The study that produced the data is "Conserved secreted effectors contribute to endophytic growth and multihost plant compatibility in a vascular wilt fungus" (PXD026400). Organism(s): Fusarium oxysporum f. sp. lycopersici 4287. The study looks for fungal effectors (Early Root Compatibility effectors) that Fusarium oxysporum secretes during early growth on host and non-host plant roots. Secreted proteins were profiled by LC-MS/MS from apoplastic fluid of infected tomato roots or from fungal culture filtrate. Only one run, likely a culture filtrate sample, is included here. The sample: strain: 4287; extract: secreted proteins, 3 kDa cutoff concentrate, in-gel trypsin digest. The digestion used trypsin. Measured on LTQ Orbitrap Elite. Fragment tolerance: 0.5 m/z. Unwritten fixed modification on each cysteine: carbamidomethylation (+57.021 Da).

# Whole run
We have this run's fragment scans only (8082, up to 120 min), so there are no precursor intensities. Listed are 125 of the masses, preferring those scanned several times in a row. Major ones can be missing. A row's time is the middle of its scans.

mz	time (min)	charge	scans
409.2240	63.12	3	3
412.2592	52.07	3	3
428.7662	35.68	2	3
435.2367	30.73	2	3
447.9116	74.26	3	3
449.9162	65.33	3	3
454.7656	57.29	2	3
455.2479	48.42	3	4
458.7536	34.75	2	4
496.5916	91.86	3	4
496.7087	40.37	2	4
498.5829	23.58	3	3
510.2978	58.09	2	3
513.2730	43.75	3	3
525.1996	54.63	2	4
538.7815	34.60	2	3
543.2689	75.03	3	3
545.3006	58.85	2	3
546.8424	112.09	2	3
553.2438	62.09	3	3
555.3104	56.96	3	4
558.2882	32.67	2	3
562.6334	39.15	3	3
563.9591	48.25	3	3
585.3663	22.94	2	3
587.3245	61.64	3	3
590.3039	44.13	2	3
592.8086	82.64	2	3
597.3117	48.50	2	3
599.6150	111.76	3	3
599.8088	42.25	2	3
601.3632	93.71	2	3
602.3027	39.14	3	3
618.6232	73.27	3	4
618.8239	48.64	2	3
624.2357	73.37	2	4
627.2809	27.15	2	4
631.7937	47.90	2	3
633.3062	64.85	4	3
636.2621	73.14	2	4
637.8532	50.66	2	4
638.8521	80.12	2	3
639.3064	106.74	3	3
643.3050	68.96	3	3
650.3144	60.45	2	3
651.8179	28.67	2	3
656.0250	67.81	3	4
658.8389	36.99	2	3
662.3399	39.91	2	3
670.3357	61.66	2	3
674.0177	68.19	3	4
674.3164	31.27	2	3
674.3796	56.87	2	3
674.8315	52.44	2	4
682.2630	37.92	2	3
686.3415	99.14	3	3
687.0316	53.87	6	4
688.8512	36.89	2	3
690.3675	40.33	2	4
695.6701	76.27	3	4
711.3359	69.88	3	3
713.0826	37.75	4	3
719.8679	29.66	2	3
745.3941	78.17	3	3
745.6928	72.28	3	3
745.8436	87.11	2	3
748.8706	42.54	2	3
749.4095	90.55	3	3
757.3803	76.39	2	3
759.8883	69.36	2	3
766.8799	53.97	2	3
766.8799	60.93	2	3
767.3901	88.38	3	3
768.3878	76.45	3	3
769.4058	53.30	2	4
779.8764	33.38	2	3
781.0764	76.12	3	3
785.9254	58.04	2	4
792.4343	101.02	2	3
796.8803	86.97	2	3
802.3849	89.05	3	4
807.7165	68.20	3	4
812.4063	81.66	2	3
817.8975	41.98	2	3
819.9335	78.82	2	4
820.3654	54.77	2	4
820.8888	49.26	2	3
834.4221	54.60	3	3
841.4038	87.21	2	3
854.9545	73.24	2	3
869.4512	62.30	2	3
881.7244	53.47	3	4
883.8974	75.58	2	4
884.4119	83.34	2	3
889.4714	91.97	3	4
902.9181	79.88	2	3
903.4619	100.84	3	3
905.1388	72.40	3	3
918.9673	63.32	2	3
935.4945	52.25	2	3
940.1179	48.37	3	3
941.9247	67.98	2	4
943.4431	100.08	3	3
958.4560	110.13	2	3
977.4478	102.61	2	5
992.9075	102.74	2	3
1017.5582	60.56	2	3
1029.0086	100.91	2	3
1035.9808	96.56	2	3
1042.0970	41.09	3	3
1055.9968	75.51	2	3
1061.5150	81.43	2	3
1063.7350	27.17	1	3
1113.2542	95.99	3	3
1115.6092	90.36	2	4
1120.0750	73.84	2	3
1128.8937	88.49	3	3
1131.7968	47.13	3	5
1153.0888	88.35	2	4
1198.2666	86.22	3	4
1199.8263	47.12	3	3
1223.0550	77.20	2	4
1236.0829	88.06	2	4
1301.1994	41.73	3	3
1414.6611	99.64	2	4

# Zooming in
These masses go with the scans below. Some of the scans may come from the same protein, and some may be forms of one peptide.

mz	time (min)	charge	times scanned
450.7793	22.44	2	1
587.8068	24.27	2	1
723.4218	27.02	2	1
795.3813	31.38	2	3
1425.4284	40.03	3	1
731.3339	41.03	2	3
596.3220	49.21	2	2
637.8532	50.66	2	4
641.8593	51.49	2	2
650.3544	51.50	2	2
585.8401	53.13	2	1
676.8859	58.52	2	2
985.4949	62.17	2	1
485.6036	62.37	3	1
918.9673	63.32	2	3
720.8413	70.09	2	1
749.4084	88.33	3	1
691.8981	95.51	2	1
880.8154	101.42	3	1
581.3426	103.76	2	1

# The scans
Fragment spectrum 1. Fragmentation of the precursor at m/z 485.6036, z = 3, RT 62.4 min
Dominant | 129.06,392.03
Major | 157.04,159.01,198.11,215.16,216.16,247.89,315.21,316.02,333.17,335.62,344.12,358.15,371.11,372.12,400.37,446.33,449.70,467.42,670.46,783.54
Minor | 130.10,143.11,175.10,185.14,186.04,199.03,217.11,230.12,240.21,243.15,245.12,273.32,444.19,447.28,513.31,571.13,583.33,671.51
Proposed peptide: SKVDELLSHITGR
Estimated probability: 99%
From: Uncharacterized protein (FOXG_12265, A0A0J9WRL6)
What each peak is:
* 175.10 = y1
* 333.17 = y3
* 446.33 = y4
* 583.33 = y5
* 670.46 = y6
* 335.62 = y6++
* 783.54 = y7
* 513.31 = y9++
* 571.13 = y10++
* 216.16 = b2
* 315.21 = b3
* 198.11 = b2-H2O
* 671.51 = y6 isotope

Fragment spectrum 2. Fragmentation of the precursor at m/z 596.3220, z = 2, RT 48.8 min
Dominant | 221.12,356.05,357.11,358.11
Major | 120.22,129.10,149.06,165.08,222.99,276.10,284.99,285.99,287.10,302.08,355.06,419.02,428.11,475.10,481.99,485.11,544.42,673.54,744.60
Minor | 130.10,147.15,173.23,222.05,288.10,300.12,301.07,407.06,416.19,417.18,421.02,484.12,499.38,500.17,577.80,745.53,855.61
Proposed peptide: ATFQAEINAVK
Estimated probability: 99%
From: Uncharacterized protein (FOXG_02316, A0A0J9WI20)
What each peak is:
* 147.15 = y1
* 544.42 = y5
* 673.54 = y6
* 744.60 = y7
* 173.23 = b2
* 855.61 = y8-NH3
* 120.22 = immonium F
* 745.53 = y7 isotope

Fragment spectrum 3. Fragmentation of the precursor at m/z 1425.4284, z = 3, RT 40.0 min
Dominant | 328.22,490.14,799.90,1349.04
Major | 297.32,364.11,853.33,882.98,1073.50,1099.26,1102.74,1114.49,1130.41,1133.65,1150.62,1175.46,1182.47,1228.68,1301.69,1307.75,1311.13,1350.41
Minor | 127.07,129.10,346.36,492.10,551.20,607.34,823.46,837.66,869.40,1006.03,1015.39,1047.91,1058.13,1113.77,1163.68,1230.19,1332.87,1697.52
Proposed peptide: unidentified

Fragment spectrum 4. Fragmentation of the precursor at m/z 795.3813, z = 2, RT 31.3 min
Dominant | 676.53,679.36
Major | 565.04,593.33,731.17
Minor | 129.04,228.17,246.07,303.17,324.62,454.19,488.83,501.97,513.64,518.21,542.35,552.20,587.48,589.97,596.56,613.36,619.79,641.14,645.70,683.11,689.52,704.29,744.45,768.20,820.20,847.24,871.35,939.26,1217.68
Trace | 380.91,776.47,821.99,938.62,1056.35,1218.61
Proposed peptide: SSAQDYYSAVSQRK
Estimated probability: 90%
From: Glucose-methanol-choline oxidoreductase N-terminal domain-containing protein (FOXG_09774, A0A0J9VCC2)
What each peak is:
* 303.17 = y2
* 518.21 = y4
* 938.62 = y8
* 246.07 = b3
* 129.04 = y1-H2O
* 542.35 = y9-H2O++
* 228.17 = b3-H2O

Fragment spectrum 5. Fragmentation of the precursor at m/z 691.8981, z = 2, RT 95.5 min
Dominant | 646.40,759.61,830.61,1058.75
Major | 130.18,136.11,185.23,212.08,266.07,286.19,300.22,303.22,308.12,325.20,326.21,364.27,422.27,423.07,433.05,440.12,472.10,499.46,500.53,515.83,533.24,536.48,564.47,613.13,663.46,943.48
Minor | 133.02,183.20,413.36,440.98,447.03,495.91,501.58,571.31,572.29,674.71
Proposed peptide: NPLDIAILTEGVK
Estimated probability: 99%
From: Glucose-methanol-choline oxidoreductase N-terminal domain-containing protein (FOXG_09774, A0A0J9VCC2)
What each peak is:
* 303.22 = y3
* 533.24 = y5
* 646.40 = y6
* 759.61 = y7
* 830.61 = y8
* 943.48 = y9
* 1058.75 = y10
* 212.08 = b2
* 325.20 = b3
* 440.12 = b4
* 308.12 = b3-NH3
* 422.27 = b4-H2O

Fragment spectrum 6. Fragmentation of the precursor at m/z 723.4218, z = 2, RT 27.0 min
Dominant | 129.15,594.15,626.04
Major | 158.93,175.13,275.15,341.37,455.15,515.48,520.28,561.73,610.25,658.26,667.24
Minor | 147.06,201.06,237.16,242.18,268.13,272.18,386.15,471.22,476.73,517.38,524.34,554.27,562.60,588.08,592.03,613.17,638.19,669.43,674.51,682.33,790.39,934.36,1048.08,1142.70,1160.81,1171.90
Proposed peptide: ATLESFKPTPVKK
Estimated probability: 90%
From: PH domain-containing protein (FOXG_00817, A0A0J9U7W9)
What each peak is:
* 147.06 = y1
* 275.15 = y2
* 471.22 = y4
* 669.43 = y6
* 1160.81 = y10
* 129.15 = y1-H2O
* 554.27 = y5-H2O
* 1142.70 = y10-H2O
* 268.13 = b3-H2O

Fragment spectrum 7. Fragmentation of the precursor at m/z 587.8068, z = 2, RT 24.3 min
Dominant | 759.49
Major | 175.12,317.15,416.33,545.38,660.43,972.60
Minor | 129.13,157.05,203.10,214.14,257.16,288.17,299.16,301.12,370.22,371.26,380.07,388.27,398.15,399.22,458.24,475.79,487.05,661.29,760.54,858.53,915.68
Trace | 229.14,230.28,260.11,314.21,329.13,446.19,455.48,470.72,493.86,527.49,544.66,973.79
Proposed peptide: SDGGVVDEKLR
Estimated probability: 99%
From: Glucose-methanol-choline oxidoreductase N-terminal domain-containing protein (FOXG_09774, A0A0J9VCC2)
What each peak is:
* 288.17 = y2
* 416.33 = y3
* 545.38 = y4
* 660.43 = y5
* 759.49 = y6
* 858.53 = y7
* 915.68 = y8
* 458.24 = y8++
* 972.60 = y9
* 487.05 = y9++
* 544.66 = y10++
* 203.10 = b2
* 260.11 = b3
* 317.15 = b4
* 157.05 = y1-H2O
* 527.49 = y4-H2O
* 299.16 = b4-H2O
* 398.15 = b5-H2O
* 388.27 = a5
* 175.12 = y1 or a2
* 661.29 = y5 isotope
* 760.54 = y6 isotope
* 973.79 = y9 isotope

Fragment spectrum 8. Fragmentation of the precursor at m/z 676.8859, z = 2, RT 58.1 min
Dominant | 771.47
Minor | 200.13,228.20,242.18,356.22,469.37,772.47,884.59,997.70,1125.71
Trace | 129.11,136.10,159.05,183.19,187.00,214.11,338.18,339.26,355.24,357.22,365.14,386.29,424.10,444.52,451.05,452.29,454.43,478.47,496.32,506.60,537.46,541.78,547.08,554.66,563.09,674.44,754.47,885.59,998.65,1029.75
Proposed peptide: NLQLLPGNQVTR
Estimated probability: 90%
From: Glucose-methanol-choline oxidoreductase N-terminal domain-containing protein (FOXG_09774, A0A0J9VCC2)
What each peak is:
* 674.44 = y6
* 771.47 = y7
* 386.29 = y7++
* 884.59 = y8
* 997.70 = y9
* 1125.71 = y10
* 228.20 = b2
* 356.22 = b3
* 469.37 = b4
* 754.47 = y7-NH3
* 338.18 = b3-H2O
* 452.29 = b4-NH3
* 200.13 = a2
* 772.47 = y7 isotope
* 885.59 = y8 isotope
* 998.65 = y9 isotope

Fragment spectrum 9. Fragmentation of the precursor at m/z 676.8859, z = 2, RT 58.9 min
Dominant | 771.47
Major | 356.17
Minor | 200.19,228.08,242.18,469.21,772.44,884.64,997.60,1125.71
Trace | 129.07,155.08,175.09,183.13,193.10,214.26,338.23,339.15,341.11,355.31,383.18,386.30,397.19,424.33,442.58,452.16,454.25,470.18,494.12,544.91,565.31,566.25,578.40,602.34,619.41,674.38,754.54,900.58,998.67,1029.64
The same precursor as scan 8. Recurring here: that scan's b3, b4, y6, y7, y7++, y8, y9 and y10.
Proposed peptide: NLQLLPGNQVTR
Estimated probability: 99%
From: Glucose-methanol-choline oxidoreductase N-terminal domain-containing protein (FOXG_09774, A0A0J9VCC2)
What each peak is:
* 175.09 = y1
* 674.38 = y6
* 771.47 = y7
* 386.30 = y7++
* 884.64 = y8
* 997.60 = y9
* 1125.71 = y10
* 228.08 = b2
* 356.17 = b3
* 469.21 = b4
* 754.54 = y7-NH3
* 338.23 = b3-H2O
* 339.15 = b3-NH3
* 452.16 = b4-NH3
* 565.31 = b5-NH3
* 200.19 = a2
* 470.18 = b4 isotope
* 772.44 = y7 isotope
* 998.67 = y9 isotope

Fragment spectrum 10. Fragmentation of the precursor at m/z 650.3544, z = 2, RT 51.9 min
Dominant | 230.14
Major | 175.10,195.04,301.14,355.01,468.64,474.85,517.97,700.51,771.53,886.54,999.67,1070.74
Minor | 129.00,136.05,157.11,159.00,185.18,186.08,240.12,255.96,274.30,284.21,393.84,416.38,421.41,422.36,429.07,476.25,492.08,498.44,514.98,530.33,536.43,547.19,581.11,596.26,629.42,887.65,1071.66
Proposed peptide: TQALDAAVNAAVR
Estimated probability: 99%
From: Cerevisin (FOXG_01284, A0A0J9U9G2)
What each peak is:
* 175.10 = y1
* 274.30 = y2
* 416.38 = y4
* 530.33 = y5
* 629.42 = y6
* 700.51 = y7
* 771.53 = y8
* 886.54 = y9
* 999.67 = y10
* 1070.74 = y11
* 230.14 = b2
* 301.14 = b3
* 157.11 = y1-H2O
* 284.21 = b3-NH3
* 887.65 = y9 isotope
* 1071.66 = y11 isotope

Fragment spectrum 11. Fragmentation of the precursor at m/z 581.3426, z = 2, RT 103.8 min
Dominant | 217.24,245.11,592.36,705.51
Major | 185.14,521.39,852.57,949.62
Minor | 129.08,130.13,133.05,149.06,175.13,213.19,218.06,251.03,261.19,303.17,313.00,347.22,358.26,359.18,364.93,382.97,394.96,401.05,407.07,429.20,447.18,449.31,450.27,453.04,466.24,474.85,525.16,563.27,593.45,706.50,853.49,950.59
Proposed peptide: LVPFLAAFAGR
Estimated probability: 99%
From: WSC domain-containing protein (FOXG_17557, A0A0J9WBF6)
What each peak is:
* 175.13 = y1
* 303.17 = y3
* 450.27 = y4
* 521.39 = y5
* 261.19 = y5++
* 592.36 = y6
* 705.51 = y7
* 852.57 = y8
* 949.62 = y9
* 525.16 = y10++
* 213.19 = b2
* 185.14 = a2
* 593.45 = y6 isotope
* 706.50 = y7 isotope
* 853.49 = y8 isotope
* 950.59 = y9 isotope

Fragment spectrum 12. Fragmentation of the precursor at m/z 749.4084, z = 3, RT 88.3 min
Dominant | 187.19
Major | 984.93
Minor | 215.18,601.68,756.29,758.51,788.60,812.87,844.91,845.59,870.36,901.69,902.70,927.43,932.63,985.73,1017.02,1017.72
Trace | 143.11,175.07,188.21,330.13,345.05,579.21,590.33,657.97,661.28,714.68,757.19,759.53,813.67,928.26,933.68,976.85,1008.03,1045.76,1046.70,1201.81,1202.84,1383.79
Proposed peptide: none found

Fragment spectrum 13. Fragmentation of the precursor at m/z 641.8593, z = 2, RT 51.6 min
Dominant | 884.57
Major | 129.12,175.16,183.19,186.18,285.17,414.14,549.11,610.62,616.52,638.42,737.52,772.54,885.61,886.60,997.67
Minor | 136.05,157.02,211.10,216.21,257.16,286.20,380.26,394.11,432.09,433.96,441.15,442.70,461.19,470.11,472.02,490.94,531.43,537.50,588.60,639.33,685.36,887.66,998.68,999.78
Proposed peptide: GEPLNGVQVITR
Estimated probability: 95%
From: Uncharacterized protein (FOXG_12265, A0A0J9WRL6)
What each peak is:
* 175.16 = y1
* 616.52 = y5
* 772.54 = y7
* 886.60 = y8
* 549.11 = y10++
* 887.66 = y8 isotope

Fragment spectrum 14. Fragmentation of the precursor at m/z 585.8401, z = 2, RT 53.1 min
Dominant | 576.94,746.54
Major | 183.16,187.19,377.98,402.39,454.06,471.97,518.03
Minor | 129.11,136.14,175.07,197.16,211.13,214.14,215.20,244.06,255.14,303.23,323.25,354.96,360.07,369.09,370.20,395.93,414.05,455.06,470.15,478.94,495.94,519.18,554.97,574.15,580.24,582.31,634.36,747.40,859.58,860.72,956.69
Proposed peptide: TLPISGLSPSAK
Estimated probability: 80%
From: Protein-arginine deiminase C-terminal domain-containing protein (FOXG_17535, A0A0J9WD33), if the peptide is right
What each peak is:
* 402.39 = y4
* 746.54 = y8
* 859.58 = y9
* 956.69 = y10
* 478.94 = y10++
* 215.20 = b2
* 129.11 = y1-H2O
* 197.16 = b2-H2O
* 187.19 = a2
* 576.94 = precursor-H2O++
* 747.40 = y8 isotope

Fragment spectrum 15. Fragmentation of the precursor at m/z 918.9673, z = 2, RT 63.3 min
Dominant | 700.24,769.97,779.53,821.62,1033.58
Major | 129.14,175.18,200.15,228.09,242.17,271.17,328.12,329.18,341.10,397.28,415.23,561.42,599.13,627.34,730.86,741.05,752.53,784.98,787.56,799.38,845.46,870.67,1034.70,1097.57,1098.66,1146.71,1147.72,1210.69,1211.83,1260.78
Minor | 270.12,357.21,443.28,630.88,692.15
Proposed peptide: AAGVSGALLYM(ox)GNQEAIR
Estimated probability: 90%
From: LysM domain-containing protein (FOXG_16949, A0A0J9WVL5)
What each peak is:
* 175.18 = y1
* 787.56 = y7
* 1097.57 = y9
* 1210.69 = y10
* 769.97 = y14++
* 200.15 = b3
* 443.28 = b6
* 627.34 = b8
* 270.12 = y2-H2O
* 1211.83 = y10 isotope

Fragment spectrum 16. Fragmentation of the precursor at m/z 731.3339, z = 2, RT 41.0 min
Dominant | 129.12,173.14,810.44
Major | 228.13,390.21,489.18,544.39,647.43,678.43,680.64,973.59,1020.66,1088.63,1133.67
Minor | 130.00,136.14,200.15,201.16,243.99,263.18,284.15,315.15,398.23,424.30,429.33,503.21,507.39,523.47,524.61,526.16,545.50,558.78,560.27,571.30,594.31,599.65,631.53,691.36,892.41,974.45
Proposed peptide: SSAQDYYSAVSQR
Estimated probability: 99%
From: Glucose-methanol-choline oxidoreductase N-terminal domain-containing protein (FOXG_09774, A0A0J9VCC2)
What each peak is:
* 390.21 = y3
* 560.27 = y5
* 647.43 = y6
* 810.44 = y7
* 973.59 = y8
* 1088.63 = y9
* 228.13 = b3-H2O
* 489.18 = b5 or y4
* 136.14 = immonium Y
* 974.45 = y8 isotope

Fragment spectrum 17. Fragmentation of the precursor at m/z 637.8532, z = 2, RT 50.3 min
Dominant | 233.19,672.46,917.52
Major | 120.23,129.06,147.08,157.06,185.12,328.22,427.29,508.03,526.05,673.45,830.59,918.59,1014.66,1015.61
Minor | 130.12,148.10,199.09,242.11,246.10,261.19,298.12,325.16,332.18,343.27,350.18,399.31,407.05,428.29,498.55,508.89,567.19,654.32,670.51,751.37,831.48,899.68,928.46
Proposed peptide: FLPSGTPTEVVK
Estimated probability: 98%
From: Glucose-methanol-choline oxidoreductase N-terminal domain-containing protein (FOXG_09774, A0A0J9VCC2)
What each peak is:
* 147.08 = y1
* 246.10 = y2
* 672.46 = y6
* 830.59 = y8
* 917.52 = y9
* 1014.66 = y10
* 508.03 = y10++
* 261.19 = b2
* 129.06 = y1-H2O
* 654.32 = y6-H2O
* 427.29 = b4-H2O
* 233.19 = a2
* 673.45 = y6 isotope
* 831.48 = y8 isotope
* 918.59 = y9 isotope
* 1015.61 = y10 isotope

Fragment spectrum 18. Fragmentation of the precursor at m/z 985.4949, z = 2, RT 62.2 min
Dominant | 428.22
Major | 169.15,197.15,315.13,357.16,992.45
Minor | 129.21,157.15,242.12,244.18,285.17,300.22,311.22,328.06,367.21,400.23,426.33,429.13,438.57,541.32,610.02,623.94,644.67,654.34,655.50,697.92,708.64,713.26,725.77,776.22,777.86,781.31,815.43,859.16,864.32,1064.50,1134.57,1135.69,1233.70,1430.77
Proposed peptide: AIDAGIPVVAAAGNSNEDASK
Estimated probability: 90%
From: Alkaline protease 1 (FOXG_17011, A0A0J9WAF3)
What each peak is:
* 864.32 = y8
* 992.45 = y10
* 1134.57 = y12
* 1233.70 = y13
* 300.22 = b3
* 428.22 = b5
* 541.32 = b6
* 129.21 = y1-H2O
* 157.15 = a2
* 400.23 = a5
* 429.13 = b5 isotope
* 1135.69 = y12 isotope

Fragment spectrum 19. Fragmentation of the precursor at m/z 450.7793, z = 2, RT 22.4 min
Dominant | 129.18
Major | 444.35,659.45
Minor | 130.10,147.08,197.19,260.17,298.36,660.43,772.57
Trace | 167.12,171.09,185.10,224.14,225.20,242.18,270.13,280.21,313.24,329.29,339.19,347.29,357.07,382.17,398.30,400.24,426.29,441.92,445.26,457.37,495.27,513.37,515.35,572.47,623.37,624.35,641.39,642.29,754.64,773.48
Proposed peptide: KLSGAPSIK
Estimated probability: 99%
From: Glucose-methanol-choline oxidoreductase N-terminal domain-containing protein (FOXG_09774, A0A0J9VCC2)
What each peak is:
* 147.08 = y1
* 260.17 = y2
* 347.29 = y3
* 444.35 = y4
* 515.35 = y5
* 572.47 = y6
* 659.45 = y7
* 772.57 = y8
* 329.29 = b3
* 457.37 = b5
* 641.39 = b7
* 129.18 = y1-H2O
* 426.29 = y4-H2O
* 623.37 = b7-H2O
* 441.92 = precursor-H2O++
* 445.26 = y4 isotope
* 642.29 = b7 isotope
* 660.43 = y7 isotope
* 773.48 = y8 isotope

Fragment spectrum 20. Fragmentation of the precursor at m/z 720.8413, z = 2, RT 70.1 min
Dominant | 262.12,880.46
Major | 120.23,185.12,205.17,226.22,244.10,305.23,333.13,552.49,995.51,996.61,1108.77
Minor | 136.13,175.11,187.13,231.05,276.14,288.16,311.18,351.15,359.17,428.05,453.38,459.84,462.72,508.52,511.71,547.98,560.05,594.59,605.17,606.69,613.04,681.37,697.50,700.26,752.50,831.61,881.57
Proposed peptide: FGGALDGAAEEFTR
Estimated probability: 99%
From: ATP citrate synthase (FOXG_07744, A0A0J9V2C1)
What each peak is:
* 175.11 = y1
* 276.14 = y2
* 552.49 = y4
* 681.37 = y5
* 752.50 = y6
* 880.46 = y8
* 995.51 = y9
* 205.17 = b2
* 262.12 = b3
* 333.13 = b4
* 187.13 = b2-H2O
* 244.10 = b3-H2O
* 305.23 = a4
* 881.57 = y8 isotope
* 996.61 = y9 isotope

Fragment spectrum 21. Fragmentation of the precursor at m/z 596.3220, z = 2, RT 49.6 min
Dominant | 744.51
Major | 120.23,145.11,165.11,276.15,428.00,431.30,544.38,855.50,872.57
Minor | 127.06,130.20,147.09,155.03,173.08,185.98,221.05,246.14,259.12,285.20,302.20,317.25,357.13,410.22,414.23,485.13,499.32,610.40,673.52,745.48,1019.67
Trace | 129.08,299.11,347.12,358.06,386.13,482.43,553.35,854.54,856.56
Same precursor as scan 2. Recurring here: that scan's b2, y1, y5, y6 and y7.
Proposed peptide: ATFQAEINAVK
Estimated probability: 99%
From: Uncharacterized protein (FOXG_02316, A0A0J9WI20)
What each peak is:
* 147.09 = y1
* 246.14 = y2
* 317.25 = y3
* 431.30 = y4
* 544.38 = y5
* 673.52 = y6
* 744.51 = y7
* 872.57 = y8
* 1019.67 = y9
* 173.08 = b2
* 129.08 = y1-H2O
* 130.20 = y1-NH3
* 299.11 = y3-H2O
* 414.23 = y4-NH3
* 854.54 = y8-H2O
* 428.00 = y8-H2O++
* 155.03 = b2-H2O
* 302.20 = b3-H2O
* 145.11 = a2
* 120.23 = immonium F
* 745.48 = y7 isotope

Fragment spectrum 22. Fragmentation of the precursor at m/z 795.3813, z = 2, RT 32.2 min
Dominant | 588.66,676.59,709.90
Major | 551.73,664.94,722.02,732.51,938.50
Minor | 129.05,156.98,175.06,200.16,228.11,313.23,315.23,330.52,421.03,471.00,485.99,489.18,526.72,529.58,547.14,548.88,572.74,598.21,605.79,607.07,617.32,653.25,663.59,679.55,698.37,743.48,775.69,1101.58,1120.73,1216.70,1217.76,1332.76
Against scan 16, the neutral mass is about 128.09 Da heavier. Moved by the same mass: scan 16's y7 to 938.50 (y8 here), y8 to 1101.58 (y9 here), y9 to 1216.70 (y10 here).
Proposed peptide: SSAQDYYSAVSQRK
Estimated probability: 99%
From: Glucose-methanol-choline oxidoreductase N-terminal domain-containing protein (FOXG_09774, A0A0J9VCC2)
What each peak is:
* 617.32 = y5
* 938.50 = y8
* 1101.58 = y9
* 551.73 = y9++
* 1216.70 = y10
* 175.06 = b2
* 489.18 = b5
* 129.05 = y1-H2O
* 156.98 = b2-H2O
* 228.11 = b3-H2O
* 1217.76 = y10 isotope

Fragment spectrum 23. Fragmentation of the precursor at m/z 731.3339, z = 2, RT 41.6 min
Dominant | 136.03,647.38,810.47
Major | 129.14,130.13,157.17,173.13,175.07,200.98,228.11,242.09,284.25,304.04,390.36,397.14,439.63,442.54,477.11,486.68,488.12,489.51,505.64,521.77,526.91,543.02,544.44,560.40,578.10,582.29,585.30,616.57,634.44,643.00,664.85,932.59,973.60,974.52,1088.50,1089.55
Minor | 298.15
Same precursor as scan 16. Shared peaks include that scan's y3, y5, y6, y7, y8 and y9.
Proposed peptide: SSAQDYYSAVSQR
Estimated probability: 99%
From: Glucose-methanol-choline oxidoreductase N-terminal domain-containing protein (FOXG_09774, A0A0J9VCC2)
What each peak is:
* 390.36 = y3
* 560.40 = y5
* 647.38 = y6
* 810.47 = y7
* 973.60 = y8
* 1088.50 = y9
* 228.11 = b3-H2O
* 157.17 = b2-H2O or y1-H2O
* 175.07 = b2 or y1
* 489.51 = y4 or b5
* 136.03 = immonium Y
* 974.52 = y8 isotope
* 1089.55 = y9 isotope

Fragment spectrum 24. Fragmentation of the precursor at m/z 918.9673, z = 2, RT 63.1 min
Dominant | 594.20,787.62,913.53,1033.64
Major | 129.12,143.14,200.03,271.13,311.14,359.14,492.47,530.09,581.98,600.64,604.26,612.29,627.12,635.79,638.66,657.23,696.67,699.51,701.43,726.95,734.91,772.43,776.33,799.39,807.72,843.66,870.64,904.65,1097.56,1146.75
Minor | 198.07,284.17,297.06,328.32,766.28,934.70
Same precursor as scan 15 and at about the same time. Recurring here: that scan's b3, b8, y7 and y9.
Proposed peptide: AAGVSGALLYM(ox)GNQEAIR
Estimated probability: 90%
From: LysM domain-containing protein (FOXG_16949, A0A0J9WVL5)
What each peak is:
* 359.14 = y3
* 787.62 = y7
* 934.70 = y8
* 1097.56 = y9
* 143.14 = b2
* 200.03 = b3
* 627.12 = b8

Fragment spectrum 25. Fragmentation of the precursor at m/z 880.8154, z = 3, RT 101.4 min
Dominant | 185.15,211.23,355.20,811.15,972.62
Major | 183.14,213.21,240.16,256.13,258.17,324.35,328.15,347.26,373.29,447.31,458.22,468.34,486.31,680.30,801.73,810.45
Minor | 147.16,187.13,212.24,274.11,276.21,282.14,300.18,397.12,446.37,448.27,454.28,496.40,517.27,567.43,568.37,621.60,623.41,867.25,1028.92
Proposed peptide: IVDASVIPLLPATHTMTTVYAVAEK
Estimated probability: 99%
From: Glucose-methanol-choline oxidoreductase N-terminal domain-containing protein (FOXG_09774, A0A0J9VCC2)
What each peak is:
* 147.16 = y1
* 276.21 = y2
* 347.26 = y3
* 446.37 = y4
* 517.27 = y5
* 680.30 = y6
* 810.45 = y15++
* 867.25 = y16++
* 1028.92 = y19++
* 213.21 = b2
* 328.15 = b3
* 486.31 = b5
* 468.34 = b5-H2O
* 567.43 = b6-H2O
* 185.15 = a2
* 300.18 = a3

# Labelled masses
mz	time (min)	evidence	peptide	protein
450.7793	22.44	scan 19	KLSGAPSIK	Glucose-methanol-choline oxidoreductase N-terminal domain-containing protein (A0A0J9VCC2)
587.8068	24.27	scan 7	SDGGVVDEKLR	Glucose-methanol-choline oxidoreductase N-terminal domain-containing protein (A0A0J9VCC2)
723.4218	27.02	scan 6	ATLESFKPTPVKK	PH domain-containing protein (A0A0J9U7W9)
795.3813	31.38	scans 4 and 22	SSAQDYYSAVSQRK	Glucose-methanol-choline oxidoreductase N-terminal domain-containing protein (A0A0J9VCC2)
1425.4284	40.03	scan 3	unknown	-
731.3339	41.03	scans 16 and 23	SSAQDYYSAVSQR	Glucose-methanol-choline oxidoreductase N-terminal domain-containing protein (A0A0J9VCC2)
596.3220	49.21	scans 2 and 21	ATFQAEINAVK	Uncharacterized protein (A0A0J9WI20)
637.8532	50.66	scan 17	FLPSGTPTEVVK	Glucose-methanol-choline oxidoreductase N-terminal domain-containing protein (A0A0J9VCC2)
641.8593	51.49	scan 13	GEPLNGVQVITR	Uncharacterized protein (A0A0J9WRL6)
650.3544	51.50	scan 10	TQALDAAVNAAVR	Cerevisin (A0A0J9U9G2)
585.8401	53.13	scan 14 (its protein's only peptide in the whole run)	TLPISGLSPSAK (uncertain)	Protein-arginine deiminase C-terminal domain-containing protein (A0A0J9WD33), if the peptide is right (rests on one peptide)
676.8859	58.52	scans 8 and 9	NLQLLPGNQVTR	Glucose-methanol-choline oxidoreductase N-terminal domain-containing protein (A0A0J9VCC2)
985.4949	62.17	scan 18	AIDAGIPVVAAAGNSNEDASK	Alkaline protease 1 (A0A0J9WAF3)
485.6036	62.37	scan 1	SKVDELLSHITGR	Uncharacterized protein (A0A0J9WRL6)
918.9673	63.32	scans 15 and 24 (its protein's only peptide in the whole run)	AAGVSGALLYM(ox)GNQEAIR	LysM domain-containing protein (A0A0J9WVL5) (rests on one peptide)
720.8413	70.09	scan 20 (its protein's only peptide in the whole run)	FGGALDGAAEEFTR	ATP citrate synthase (A0A0J9V2C1) (rests on one peptide)
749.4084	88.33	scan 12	unknown	-
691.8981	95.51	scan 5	NPLDIAILTEGVK	Glucose-methanol-choline oxidoreductase N-terminal domain-containing protein (A0A0J9VCC2)
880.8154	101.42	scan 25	IVDASVIPLLPATHTMTTVYAVAEK	Glucose-methanol-choline oxidoreductase N-terminal domain-containing protein (A0A0J9VCC2)
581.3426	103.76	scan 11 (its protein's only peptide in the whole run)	LVPFLAAFAGR	WSC domain-containing protein (A0A0J9WBF6) (rests on one peptide)

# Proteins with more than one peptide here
- Scans 1 and 13: 2 peptides of Uncharacterized protein (FOXG_12265, A0A0J9WRL6). These scans cover residues 252-276 of its 335 residues.
- Scans 4, 5, 7, 8, 9, 16, 17, 19, 22, 23 and 25: 8 peptides of Glucose-methanol-choline oxidoreductase N-terminal domain-containing protein (FOXG_09774, A0A0J9VCC2). These scans cover residues 238-263, 417-428, 491-503, 507-515, 558-568 and 577-601 of its 609 residues.